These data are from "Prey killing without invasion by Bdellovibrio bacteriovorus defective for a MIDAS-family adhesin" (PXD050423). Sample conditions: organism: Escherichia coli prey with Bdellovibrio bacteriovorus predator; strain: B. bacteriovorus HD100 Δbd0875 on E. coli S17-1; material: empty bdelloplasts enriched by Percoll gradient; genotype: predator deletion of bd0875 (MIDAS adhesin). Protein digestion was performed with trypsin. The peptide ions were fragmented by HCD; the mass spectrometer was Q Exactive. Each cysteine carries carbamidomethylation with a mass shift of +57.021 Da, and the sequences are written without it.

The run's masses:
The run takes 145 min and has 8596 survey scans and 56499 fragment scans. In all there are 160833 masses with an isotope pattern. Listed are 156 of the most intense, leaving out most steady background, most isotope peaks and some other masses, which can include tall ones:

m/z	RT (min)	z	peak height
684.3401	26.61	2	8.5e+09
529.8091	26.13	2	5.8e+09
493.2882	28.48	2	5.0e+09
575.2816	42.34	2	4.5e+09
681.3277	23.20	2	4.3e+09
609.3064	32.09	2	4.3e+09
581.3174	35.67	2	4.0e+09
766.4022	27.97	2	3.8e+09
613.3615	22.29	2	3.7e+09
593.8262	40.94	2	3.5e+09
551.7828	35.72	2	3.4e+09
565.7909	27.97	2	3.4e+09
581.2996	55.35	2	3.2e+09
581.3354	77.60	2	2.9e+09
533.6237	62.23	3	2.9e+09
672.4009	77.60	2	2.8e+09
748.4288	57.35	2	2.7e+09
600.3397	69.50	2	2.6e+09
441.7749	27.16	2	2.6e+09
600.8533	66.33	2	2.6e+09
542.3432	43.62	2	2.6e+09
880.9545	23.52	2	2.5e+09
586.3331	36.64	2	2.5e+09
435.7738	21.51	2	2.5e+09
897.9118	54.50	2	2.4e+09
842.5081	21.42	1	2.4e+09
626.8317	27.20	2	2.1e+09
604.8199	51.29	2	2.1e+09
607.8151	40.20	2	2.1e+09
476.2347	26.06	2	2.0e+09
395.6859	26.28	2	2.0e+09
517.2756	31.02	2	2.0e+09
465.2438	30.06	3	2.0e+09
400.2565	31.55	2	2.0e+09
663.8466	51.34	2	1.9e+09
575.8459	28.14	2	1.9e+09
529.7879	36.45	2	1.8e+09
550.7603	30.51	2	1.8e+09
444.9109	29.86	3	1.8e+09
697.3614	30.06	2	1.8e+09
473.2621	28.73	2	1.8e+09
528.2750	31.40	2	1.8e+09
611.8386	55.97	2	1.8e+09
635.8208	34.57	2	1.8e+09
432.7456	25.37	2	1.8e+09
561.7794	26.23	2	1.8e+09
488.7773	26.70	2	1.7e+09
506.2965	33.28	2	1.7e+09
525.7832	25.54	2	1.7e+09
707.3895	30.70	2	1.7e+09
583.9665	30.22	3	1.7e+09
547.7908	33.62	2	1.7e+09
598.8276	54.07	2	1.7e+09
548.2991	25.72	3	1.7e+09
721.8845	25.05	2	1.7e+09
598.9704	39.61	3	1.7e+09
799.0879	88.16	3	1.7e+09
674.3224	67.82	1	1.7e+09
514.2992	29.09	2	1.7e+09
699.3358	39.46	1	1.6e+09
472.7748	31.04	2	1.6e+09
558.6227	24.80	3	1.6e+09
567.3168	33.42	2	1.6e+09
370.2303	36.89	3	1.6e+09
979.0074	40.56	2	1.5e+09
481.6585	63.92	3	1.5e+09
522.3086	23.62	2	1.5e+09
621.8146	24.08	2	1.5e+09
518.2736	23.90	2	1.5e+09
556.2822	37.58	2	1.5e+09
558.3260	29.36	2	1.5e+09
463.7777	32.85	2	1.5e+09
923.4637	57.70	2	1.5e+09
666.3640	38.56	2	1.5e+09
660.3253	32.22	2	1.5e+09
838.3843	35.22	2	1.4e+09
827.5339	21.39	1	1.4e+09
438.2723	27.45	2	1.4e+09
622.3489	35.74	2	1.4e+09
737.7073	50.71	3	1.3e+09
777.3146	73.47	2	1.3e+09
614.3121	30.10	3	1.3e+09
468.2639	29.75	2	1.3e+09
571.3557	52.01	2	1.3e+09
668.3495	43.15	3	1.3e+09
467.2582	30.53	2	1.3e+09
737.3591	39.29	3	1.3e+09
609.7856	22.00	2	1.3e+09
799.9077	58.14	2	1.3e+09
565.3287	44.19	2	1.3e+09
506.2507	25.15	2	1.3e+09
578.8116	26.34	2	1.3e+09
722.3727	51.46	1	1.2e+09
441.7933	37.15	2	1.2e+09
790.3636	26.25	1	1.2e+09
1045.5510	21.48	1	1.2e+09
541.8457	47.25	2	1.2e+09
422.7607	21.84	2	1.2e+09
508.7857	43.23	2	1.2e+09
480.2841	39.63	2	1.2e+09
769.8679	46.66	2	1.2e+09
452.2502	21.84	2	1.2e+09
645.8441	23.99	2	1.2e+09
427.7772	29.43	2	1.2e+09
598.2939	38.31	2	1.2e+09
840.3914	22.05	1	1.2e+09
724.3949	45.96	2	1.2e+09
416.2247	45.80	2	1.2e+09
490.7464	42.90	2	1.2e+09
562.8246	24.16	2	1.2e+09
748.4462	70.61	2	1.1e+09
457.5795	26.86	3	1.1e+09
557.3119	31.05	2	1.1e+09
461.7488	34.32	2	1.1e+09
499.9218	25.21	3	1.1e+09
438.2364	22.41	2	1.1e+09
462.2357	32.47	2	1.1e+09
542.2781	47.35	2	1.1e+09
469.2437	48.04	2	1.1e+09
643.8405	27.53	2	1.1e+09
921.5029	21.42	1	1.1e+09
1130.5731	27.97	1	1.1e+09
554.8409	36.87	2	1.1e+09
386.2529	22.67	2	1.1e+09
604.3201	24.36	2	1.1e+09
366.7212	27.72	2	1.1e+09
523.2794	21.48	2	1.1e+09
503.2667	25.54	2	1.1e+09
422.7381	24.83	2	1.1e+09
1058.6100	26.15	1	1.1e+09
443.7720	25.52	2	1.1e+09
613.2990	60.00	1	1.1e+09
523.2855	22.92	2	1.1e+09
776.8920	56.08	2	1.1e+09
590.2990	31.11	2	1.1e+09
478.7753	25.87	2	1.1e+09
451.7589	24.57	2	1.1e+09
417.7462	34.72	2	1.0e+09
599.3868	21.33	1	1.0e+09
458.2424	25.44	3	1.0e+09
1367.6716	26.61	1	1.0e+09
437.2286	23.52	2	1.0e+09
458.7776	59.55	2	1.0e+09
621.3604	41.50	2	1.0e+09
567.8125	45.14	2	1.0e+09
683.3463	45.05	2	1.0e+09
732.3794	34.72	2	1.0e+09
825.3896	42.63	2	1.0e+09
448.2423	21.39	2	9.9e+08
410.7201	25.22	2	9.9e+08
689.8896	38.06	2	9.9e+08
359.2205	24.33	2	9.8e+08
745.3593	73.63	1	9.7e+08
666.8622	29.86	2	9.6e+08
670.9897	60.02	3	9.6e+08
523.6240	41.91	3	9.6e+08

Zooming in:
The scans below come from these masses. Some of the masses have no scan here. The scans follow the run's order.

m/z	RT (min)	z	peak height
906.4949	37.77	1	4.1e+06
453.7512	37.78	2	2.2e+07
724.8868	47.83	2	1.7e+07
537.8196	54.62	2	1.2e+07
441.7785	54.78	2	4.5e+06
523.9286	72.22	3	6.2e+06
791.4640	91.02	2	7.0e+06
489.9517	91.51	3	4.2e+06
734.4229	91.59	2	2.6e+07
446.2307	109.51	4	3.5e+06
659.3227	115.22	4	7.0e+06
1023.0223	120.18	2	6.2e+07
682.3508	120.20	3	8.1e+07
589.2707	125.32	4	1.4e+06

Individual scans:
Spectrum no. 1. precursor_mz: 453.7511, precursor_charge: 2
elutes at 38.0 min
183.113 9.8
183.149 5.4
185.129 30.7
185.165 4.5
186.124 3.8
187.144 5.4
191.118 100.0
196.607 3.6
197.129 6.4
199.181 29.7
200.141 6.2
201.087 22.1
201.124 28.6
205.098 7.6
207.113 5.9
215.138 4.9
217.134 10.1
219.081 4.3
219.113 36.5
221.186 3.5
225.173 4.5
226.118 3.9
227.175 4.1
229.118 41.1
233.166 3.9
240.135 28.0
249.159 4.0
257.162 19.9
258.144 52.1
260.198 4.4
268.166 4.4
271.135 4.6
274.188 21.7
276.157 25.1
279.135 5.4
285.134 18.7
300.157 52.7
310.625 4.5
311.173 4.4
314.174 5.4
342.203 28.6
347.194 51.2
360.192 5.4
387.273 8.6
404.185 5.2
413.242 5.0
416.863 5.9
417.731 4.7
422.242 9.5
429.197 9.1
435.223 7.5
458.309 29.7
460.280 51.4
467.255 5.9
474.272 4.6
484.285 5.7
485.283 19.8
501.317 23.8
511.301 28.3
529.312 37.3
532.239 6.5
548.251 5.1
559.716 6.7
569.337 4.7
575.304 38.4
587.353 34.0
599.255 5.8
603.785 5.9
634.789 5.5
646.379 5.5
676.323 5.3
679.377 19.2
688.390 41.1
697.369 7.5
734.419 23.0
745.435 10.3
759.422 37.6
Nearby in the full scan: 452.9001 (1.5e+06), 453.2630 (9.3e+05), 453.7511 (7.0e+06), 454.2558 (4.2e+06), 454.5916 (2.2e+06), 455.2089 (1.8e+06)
Best hit: FALDLAEK
Reliability: firm
Interpreted peaks:
mz,ion
191.12,a2
219.11,b2
258.14,y2-H2O
276.16,y2
300.16,internal ALD
314.17,internal LAE
342.20,internal LDL
347.19,y3
413.24,internal ALDL
429.20,internal DLAE
460.28,y4
575.30,y5
688.39,y6
759.42,y7

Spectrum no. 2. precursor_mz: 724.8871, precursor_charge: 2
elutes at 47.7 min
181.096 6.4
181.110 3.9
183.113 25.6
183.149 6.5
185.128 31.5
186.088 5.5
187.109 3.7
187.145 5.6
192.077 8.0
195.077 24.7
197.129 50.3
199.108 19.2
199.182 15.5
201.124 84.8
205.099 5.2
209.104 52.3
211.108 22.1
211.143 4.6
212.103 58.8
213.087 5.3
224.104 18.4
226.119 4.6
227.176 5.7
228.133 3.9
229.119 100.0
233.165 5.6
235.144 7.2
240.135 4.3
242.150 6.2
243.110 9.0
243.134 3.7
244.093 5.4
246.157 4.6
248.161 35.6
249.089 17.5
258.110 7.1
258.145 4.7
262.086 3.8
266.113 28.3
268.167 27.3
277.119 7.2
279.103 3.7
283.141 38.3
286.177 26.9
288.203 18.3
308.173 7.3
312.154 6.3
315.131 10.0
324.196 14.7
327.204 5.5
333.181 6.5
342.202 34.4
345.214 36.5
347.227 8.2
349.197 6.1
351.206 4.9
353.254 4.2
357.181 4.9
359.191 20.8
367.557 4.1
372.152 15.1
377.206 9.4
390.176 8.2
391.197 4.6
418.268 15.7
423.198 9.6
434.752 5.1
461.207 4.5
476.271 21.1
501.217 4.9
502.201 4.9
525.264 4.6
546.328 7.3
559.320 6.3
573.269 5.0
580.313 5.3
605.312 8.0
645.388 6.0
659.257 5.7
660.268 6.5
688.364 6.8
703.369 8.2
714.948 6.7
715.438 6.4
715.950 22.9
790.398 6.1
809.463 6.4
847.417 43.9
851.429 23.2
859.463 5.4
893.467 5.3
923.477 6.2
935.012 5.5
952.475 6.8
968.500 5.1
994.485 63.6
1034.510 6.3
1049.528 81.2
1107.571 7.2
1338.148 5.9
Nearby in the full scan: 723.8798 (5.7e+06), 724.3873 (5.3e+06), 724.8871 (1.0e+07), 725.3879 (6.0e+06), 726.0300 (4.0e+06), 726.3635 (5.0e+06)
Best hit: EVLIFGGQEVETK
Reliability: firm
Interpreted peaks:
mz,ion
201.12,a2
211.11,b2-H2O
229.12,b2
243.11,internal GGQ
248.16,y2
315.13,internal GQE
324.20,b3-H2O
342.20,b3
359.19,y3-H2O
372.15,internal GGQE
377.21,y3
390.18,internal FGGQ
476.27,y4
605.31,y5
790.40,y7
847.42,y8
994.49,y9
1107.57,y10

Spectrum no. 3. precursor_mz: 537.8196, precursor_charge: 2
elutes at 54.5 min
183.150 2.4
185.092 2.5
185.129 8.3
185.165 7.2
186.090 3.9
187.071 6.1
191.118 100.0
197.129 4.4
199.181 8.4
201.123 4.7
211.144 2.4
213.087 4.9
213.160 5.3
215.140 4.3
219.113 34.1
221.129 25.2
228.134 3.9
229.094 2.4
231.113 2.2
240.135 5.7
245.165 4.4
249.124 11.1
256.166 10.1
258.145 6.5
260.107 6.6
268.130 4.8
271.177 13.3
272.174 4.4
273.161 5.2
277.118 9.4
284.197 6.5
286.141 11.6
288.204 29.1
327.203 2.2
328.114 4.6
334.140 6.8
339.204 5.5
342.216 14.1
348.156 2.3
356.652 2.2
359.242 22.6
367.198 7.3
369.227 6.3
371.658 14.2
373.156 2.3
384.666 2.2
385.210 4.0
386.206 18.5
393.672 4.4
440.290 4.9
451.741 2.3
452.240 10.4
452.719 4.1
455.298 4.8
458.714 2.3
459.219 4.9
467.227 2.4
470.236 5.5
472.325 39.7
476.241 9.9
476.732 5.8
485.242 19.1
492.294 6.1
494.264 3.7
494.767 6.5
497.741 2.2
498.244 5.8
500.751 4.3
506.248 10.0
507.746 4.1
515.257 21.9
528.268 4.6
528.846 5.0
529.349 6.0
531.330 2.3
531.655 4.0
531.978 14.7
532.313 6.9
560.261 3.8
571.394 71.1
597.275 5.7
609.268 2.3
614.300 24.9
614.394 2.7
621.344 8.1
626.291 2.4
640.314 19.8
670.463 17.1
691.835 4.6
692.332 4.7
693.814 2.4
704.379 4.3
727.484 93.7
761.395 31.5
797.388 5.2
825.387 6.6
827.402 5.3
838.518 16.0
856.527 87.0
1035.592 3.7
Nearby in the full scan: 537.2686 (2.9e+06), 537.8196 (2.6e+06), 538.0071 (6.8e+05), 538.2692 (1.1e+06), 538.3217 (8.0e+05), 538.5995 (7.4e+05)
Best hit: AFEGVVIAIR
Reliability: firm
Interpreted peaks:
mz,ion
185.13,internal IA
185.17,internal VI-CO
187.07,internal EG
191.12,a2
213.16,internal VI
219.11,b2
249.12,internal FE-CO
256.17,internal GVV
268.13,internal EGV-H2O
271.18,y2-NH3
277.12,internal FE
284.20,internal VIA
286.14,internal EGV
288.20,y2
334.14,internal FEG
342.22,y3-NH3
348.16,b3
359.24,y3
385.21,internal EGVV
455.30,y4-NH3
472.33,y4
571.39,y5
670.46,y6
727.48,y7
838.52,y8-H2O
856.53,y8

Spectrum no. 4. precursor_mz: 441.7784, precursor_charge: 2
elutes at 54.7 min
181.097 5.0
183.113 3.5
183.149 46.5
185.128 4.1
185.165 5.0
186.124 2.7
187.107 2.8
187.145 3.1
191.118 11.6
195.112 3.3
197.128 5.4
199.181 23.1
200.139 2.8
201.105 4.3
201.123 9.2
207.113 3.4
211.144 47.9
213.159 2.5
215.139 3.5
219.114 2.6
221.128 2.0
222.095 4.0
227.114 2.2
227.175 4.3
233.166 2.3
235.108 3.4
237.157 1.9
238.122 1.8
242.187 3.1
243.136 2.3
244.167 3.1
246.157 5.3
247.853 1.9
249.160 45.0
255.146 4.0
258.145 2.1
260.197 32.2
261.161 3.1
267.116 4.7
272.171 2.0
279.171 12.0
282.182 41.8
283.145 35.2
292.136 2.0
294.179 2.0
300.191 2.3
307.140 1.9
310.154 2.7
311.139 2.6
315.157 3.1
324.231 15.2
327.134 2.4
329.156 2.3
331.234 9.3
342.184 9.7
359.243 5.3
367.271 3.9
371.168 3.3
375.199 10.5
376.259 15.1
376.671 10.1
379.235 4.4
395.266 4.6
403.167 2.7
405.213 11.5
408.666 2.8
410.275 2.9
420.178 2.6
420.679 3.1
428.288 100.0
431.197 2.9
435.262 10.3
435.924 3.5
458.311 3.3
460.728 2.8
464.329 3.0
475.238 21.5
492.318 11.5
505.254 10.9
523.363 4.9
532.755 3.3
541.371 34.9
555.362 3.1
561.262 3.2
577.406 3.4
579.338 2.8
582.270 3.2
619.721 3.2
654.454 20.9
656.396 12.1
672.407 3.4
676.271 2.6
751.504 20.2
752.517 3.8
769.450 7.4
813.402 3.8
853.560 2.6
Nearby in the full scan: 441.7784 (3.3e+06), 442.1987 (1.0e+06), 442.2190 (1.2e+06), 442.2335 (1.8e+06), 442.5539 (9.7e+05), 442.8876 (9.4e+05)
Best hit: MPLLPALK
Reliability: firm
Interpreted peaks:
mz,ion
201.11,a2
242.19,y2-H2O
260.20,y2
282.18,internal LPA
324.23,internal PLL
331.23,y3
342.18,b3
376.26,y7++
395.27,internal LLPA
410.28,y4-H2O
428.29,y4
492.32,internal PLLPA
541.37,y5
654.45,y6
751.50,y7

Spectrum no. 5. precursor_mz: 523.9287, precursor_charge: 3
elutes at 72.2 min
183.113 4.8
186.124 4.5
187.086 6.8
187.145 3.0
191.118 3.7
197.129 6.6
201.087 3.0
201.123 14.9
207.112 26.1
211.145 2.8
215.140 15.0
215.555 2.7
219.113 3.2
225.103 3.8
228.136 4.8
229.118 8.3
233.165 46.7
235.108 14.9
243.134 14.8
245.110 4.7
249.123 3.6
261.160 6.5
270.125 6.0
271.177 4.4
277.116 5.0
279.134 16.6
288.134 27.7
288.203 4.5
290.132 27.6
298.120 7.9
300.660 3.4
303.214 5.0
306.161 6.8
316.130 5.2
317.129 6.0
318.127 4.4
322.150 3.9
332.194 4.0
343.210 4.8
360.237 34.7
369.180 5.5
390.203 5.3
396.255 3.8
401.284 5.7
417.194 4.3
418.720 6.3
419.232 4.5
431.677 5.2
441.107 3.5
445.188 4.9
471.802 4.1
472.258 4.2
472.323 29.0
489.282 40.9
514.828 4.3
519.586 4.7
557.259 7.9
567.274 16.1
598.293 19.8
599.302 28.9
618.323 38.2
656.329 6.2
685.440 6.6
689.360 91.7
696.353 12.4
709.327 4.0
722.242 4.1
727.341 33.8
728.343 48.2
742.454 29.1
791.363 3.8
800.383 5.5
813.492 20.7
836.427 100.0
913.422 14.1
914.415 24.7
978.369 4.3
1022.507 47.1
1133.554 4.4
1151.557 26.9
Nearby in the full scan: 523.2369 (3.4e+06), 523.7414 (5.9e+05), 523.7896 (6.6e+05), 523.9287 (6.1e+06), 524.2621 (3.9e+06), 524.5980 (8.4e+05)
Best hit: ASFIEWFAEEGKR
Reliability: firm
Interpreted peaks:
mz,ion
186.12,internal GK
191.12,internal FA-CO
201.09,internal AE
207.11,internal SF-CO
215.14,internal IE-CO
219.11,internal FA
233.17,internal FI-CO
235.11,internal SF
243.13,internal IE
261.16,internal FI
288.13,b3-H2O
298.12,internal EW-H2O
300.66,y5-H2O++
303.21,y2
316.13,internal EW
343.21,y3-NH3
360.24,y3
390.20,internal FIE
418.72,y7++
419.23,b4
472.26,y4-NH3
489.28,y4
567.27,y9-H2O++
618.32,y5
689.36,y6
836.43,y7
1022.51,y8
1133.55,y9-H2O
1151.56,y9

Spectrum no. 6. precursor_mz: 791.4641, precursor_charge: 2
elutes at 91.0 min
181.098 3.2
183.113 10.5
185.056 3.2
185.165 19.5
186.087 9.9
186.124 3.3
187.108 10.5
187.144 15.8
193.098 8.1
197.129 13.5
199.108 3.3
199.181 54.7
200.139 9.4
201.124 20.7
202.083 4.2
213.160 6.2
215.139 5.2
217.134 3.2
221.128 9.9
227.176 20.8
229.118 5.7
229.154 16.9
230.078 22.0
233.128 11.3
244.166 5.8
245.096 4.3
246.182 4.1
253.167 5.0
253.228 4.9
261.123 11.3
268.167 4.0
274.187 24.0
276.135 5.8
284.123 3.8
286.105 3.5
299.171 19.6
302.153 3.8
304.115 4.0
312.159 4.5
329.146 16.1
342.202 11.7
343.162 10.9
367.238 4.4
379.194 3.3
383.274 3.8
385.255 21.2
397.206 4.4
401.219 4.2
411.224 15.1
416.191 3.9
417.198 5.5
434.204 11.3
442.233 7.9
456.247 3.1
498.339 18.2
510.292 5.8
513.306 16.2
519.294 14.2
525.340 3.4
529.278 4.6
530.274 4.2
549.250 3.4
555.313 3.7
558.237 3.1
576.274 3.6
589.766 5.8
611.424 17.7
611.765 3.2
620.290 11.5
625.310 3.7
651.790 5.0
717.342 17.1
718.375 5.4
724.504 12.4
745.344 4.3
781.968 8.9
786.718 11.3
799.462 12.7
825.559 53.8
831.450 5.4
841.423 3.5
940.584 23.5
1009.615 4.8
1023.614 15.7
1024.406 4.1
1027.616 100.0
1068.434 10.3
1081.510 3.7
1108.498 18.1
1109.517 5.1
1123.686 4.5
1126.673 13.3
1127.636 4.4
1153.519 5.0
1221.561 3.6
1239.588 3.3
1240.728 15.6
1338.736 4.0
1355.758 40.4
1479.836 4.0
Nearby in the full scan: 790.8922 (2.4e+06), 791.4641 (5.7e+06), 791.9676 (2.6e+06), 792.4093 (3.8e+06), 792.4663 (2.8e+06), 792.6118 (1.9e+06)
Best hit: LIDNVSDTLILRPL
Reliability: firm
Interpreted peaks:
mz,ion
187.11,internal VS
187.14,internal TL-CO
197.13,internal TL-H2O
199.18,a2
201.12,internal ID-CO
202.08,internal DN-CO
215.14,internal TL
227.18,b2
229.12,internal ID
229.15,y2
230.08,internal DN
286.11,internal SDT-H2O
304.12,internal SDT
329.15,internal DNV
342.20,b3
343.16,internal IDN
383.27,internal ILR
385.26,y3
417.20,internal SDTL
442.23,internal IDNV
456.25,b4
498.34,y4
555.31,b5
611.42,y5
724.50,y6
825.56,y7
940.58,y8
1009.62,y9-H2O
1027.62,y9
1126.67,y10
1240.73,y11
1338.74,y12-NH3
1355.76,y12

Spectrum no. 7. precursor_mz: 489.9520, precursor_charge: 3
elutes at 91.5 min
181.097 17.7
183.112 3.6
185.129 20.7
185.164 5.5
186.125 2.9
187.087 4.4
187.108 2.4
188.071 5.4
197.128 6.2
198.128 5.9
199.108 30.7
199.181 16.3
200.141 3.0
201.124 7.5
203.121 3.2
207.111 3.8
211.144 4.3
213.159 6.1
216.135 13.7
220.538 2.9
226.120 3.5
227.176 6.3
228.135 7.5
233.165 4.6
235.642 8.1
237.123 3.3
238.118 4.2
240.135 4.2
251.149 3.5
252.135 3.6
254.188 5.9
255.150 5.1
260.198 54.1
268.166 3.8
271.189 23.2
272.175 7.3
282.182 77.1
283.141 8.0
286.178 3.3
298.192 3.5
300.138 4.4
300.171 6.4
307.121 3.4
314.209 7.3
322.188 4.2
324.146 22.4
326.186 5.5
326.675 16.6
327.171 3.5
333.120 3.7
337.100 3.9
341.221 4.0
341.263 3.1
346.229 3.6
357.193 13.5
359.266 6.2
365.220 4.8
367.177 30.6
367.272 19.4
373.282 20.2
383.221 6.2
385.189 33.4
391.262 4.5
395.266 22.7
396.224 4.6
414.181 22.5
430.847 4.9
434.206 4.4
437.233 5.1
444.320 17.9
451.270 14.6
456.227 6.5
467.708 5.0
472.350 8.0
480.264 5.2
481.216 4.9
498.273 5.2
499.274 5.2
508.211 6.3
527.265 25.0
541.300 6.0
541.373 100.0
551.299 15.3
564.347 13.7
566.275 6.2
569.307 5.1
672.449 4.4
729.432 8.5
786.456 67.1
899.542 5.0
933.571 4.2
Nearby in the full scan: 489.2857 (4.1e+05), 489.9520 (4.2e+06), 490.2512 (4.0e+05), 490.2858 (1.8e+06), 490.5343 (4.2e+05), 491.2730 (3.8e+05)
Best hit: LAPTWLGGMPAIIK
Reliability: firm
Interpreted peaks:
mz,ion
181.10,internal PT-H2O
185.13,b2
199.11,internal PT
199.18,internal II-CO
227.18,internal II
228.14,internal LGG
254.19,a3
260.20,y2
271.19,y5++
272.18,internal WL-CO
282.18,b3
300.14,internal MPA
300.17,internal WL
357.19,internal WLG
365.22,y7++
367.18,internal PTW-H2O
373.28,y3
385.19,internal PTW
395.27,internal PAII
396.22,y11+++
444.32,y4
456.23,internal APTW
498.27,internal PTWL
541.37,y5
551.30,b5-H2O
569.31,b5
729.43,y7
786.46,y8
899.54,y9

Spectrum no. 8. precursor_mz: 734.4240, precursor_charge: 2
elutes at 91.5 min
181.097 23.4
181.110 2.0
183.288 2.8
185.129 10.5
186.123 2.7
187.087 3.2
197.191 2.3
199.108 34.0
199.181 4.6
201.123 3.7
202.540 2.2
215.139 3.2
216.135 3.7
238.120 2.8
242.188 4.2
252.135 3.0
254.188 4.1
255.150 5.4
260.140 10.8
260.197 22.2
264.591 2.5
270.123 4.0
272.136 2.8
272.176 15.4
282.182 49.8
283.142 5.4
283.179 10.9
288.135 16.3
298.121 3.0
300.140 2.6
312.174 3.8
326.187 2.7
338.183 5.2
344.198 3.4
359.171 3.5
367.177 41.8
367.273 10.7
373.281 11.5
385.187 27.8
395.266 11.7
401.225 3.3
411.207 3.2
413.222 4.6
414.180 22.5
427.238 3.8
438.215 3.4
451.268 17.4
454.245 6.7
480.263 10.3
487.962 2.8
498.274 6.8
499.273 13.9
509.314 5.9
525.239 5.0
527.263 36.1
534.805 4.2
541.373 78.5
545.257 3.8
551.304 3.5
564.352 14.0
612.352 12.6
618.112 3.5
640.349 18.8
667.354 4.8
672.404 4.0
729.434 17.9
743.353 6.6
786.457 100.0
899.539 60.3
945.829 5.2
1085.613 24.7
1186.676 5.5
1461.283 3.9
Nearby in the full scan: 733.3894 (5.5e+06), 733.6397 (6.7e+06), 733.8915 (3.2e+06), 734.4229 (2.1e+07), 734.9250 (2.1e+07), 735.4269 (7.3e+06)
The same neutral mass as scan 7, at another charge and at about the same time. Shared peaks include scan 7's b2, b3, y2, y3, y5, y7, y8 and y9.
Best hit: LAPTWLGGMPAIIK
Reliability: firm
Interpreted peaks:
mz,ion
181.10,internal PT-H2O
185.13,b2
199.11,internal PT
242.19,y2-H2O
254.19,a3
260.14,internal TW-CO
260.20,y2
270.12,internal TW-H2O
282.18,b3
288.14,internal TW
300.14,internal MPA
367.18,internal PTW-H2O
373.28,y3
385.19,internal PTW
395.27,internal PAII
413.22,internal MPAI
498.27,internal PTWL
534.81,y10-NH3++
541.37,y5
551.30,b5-H2O
729.43,y7
786.46,y8
899.54,y9
1085.61,y10
1186.68,y11

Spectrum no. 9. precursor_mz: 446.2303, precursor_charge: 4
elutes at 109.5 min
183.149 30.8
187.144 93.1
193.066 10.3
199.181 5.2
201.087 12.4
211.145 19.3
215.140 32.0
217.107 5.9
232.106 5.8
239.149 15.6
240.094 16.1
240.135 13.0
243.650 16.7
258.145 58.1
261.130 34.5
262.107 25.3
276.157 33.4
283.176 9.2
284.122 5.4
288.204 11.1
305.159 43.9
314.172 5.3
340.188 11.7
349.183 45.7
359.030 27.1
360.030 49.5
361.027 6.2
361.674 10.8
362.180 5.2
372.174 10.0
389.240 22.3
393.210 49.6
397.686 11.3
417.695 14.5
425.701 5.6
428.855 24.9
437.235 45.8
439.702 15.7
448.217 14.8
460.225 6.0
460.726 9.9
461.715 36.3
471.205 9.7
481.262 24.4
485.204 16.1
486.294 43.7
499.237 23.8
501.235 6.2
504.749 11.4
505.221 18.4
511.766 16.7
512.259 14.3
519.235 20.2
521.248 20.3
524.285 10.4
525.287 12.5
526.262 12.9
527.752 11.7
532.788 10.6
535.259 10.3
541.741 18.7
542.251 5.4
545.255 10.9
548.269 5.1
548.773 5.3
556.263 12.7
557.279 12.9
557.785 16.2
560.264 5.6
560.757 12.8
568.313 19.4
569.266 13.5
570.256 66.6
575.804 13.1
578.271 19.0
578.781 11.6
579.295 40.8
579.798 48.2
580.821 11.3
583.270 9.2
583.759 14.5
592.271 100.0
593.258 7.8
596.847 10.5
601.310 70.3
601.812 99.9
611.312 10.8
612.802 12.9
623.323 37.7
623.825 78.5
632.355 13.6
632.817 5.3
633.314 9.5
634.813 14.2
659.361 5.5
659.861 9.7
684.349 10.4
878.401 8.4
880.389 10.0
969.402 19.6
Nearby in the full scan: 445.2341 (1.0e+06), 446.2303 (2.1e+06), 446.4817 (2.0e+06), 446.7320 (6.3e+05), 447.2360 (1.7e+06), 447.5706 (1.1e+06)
Best hit: TIAELVEQFNLPIEK with a calcium ion in place of two protons (+37.947 Da) (unlocalised)
Reliability: tentative
Interpreted peaks:
mz,ion
187.14,a2
215.14,b2
243.65,y4++
258.15,y2-H2O
276.16,y2
389.24,y3
486.29,y4
569.27,y9-H2O++
578.27,y9++
684.35,y11++

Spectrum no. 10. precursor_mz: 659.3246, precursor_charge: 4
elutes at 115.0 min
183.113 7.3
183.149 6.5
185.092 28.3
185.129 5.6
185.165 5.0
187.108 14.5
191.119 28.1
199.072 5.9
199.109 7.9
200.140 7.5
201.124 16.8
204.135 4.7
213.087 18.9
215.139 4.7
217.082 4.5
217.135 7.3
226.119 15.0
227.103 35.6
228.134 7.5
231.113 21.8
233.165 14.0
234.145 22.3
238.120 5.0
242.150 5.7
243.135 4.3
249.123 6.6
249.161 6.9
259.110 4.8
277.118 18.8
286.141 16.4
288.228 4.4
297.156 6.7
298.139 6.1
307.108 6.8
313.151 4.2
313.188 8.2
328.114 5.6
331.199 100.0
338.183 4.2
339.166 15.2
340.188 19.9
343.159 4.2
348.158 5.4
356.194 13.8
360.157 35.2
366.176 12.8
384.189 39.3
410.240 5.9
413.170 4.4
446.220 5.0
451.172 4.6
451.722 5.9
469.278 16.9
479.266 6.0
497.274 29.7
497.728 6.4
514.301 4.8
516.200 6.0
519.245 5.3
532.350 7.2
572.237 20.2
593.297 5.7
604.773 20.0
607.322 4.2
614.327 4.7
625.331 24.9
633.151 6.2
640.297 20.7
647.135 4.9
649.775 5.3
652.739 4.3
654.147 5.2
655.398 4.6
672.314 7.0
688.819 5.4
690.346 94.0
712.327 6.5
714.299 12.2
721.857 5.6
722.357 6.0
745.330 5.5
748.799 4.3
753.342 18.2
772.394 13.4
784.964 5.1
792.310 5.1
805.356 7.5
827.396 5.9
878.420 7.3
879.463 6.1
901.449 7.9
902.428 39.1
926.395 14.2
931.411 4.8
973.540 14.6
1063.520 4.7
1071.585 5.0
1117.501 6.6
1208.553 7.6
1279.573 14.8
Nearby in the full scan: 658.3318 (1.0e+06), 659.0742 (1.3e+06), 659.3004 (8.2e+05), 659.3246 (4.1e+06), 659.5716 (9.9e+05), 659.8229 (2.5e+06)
Best hit: none found

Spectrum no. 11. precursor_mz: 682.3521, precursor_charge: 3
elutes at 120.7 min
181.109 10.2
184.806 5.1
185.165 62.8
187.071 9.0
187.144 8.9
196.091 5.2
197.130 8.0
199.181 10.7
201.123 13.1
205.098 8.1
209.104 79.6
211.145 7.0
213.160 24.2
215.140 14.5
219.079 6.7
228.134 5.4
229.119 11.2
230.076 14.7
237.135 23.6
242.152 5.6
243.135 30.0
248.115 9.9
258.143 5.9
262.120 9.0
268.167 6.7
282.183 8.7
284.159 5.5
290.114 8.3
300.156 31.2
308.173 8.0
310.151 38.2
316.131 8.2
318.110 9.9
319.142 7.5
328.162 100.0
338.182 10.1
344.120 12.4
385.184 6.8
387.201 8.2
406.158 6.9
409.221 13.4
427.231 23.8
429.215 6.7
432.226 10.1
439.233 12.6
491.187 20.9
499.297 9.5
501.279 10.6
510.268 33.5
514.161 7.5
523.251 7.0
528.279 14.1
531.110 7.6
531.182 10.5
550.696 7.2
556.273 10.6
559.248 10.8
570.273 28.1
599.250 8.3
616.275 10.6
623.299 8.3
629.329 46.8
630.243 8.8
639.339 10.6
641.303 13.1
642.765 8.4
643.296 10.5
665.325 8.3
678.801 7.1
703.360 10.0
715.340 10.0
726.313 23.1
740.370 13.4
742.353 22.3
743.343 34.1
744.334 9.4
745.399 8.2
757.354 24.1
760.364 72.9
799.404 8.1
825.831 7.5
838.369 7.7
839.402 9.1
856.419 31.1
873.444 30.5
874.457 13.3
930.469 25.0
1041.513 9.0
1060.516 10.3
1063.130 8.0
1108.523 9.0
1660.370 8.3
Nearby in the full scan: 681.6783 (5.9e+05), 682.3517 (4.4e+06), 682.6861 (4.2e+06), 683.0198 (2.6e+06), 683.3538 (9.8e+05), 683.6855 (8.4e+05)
Best hit: VINDNFGIIEGLMTTVHAT
Reliability: firm
Interpreted peaks:
mz,ion
181.11,internal HA-CO
185.17,a2
187.07,internal EG
201.12,internal TV
205.10,internal FG
209.10,internal HA
213.16,b2
215.14,internal IE-CO
228.13,internal IN
230.08,internal ND
237.14,internal VH
243.14,internal IE
262.12,internal NF
300.16,internal IEG
308.17,internal VHA
310.15,y3-H2O
319.14,internal NFG
328.16,y3
338.18,internal TVH
344.12,internal NDN
409.22,y4-H2O
427.23,y4
432.23,internal NFGI
439.23,internal TTVH
491.19,internal NDNF
510.27,y5-H2O
528.28,y5
556.27,b5
629.33,y6
742.35,b7-H2O
743.34,b7-NH3
760.36,b7
856.42,b8-NH3
873.44,b8
930.47,y9
1041.51,y10-H2O

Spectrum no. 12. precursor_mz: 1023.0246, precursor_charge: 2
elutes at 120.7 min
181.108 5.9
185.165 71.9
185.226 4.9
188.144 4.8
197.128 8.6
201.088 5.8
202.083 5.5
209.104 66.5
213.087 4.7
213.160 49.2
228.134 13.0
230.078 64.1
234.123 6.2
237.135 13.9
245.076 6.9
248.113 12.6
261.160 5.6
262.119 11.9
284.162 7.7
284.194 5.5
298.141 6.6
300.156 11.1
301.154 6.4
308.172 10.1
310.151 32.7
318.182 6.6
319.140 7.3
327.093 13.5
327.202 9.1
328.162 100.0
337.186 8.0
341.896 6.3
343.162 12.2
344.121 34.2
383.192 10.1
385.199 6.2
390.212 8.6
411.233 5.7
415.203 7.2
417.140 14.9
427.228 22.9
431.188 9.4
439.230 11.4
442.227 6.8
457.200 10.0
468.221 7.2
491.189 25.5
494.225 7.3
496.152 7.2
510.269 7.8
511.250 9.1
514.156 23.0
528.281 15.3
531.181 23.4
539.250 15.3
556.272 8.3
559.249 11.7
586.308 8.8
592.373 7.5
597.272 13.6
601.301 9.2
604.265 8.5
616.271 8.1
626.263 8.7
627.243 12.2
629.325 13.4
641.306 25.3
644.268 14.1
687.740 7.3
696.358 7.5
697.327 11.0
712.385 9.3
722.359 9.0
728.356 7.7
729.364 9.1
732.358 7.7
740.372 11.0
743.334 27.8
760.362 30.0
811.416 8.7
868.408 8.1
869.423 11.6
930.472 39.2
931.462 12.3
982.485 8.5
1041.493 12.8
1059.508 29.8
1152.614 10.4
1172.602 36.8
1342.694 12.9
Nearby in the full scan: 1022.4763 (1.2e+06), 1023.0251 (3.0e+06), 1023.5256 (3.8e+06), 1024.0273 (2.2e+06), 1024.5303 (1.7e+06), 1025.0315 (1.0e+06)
Same neutral mass as scan 11, in a different charge state and at about the same time. Shared peaks include that scan's b2, b5, b7, y3, y4, y5, y6 and y9.
Best hit: VINDNFGIIEGLMTTVHAT
Reliability: firm
Interpreted peaks:
mz,ion
185.17,a2
213.16,b2
284.19,internal GII
300.16,internal IEG
308.17,internal VHA
310.15,y3-H2O
318.18,internal FGI
319.14,internal NFG
327.20,b3
328.16,y3
343.16,internal IND
344.12,internal NDN
427.23,y4
439.23,internal TTVH
442.23,b4
457.20,internal INDN
491.19,internal NDNF
510.27,y5-H2O
528.28,y5
539.25,b5-NH3
556.27,b5
629.33,y6
743.33,b7-NH3
760.36,b7
930.47,y9
1041.49,y10-H2O
1059.51,y10
1172.60,b11
1342.69,y13

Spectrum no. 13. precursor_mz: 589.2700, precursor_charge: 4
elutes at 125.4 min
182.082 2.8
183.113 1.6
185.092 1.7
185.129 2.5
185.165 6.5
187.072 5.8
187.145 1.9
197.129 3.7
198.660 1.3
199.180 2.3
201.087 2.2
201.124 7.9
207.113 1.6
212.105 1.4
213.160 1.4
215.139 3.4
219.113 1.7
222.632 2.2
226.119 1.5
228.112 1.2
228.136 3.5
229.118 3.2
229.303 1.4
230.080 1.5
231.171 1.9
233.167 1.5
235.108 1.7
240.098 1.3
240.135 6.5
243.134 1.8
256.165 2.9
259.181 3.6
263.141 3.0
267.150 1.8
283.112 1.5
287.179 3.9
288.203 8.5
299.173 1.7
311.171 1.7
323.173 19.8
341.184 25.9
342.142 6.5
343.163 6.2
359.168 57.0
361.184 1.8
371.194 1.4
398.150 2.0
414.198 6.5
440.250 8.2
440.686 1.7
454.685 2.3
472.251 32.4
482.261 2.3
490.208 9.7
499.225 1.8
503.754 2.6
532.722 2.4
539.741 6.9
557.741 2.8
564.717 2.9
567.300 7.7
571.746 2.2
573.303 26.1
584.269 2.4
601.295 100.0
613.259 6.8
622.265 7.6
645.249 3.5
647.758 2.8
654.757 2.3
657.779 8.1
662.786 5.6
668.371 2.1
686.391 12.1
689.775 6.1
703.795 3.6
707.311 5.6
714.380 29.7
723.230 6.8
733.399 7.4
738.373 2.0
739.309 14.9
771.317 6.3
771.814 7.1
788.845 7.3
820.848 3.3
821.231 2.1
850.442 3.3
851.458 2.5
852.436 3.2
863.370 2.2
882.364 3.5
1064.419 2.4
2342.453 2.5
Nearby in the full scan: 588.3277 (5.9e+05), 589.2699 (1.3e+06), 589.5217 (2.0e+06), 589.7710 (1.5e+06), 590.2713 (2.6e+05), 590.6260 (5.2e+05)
Best hit: none found

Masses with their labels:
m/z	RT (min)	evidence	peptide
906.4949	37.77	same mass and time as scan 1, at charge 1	FALDLAEK
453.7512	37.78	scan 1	FALDLAEK
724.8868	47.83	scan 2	EVLIFGGQEVETK
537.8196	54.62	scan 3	AFEGVVIAIR
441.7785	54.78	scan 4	MPLLPALK
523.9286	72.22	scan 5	ASFIEWFAEEGKR
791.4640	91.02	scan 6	LIDNVSDTLILRPL
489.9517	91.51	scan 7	LAPTWLGGMPAIIK
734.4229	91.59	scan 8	LAPTWLGGMPAIIK
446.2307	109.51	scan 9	TIAELVEQFNLPIEK and a calcium ion in place of two protons (+37.947 Da), position not fixed by the fragments (only a guess)
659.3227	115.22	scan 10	unknown
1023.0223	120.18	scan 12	VINDNFGIIEGLMTTVHAT
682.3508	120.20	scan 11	VINDNFGIIEGLMTTVHAT
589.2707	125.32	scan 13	unknown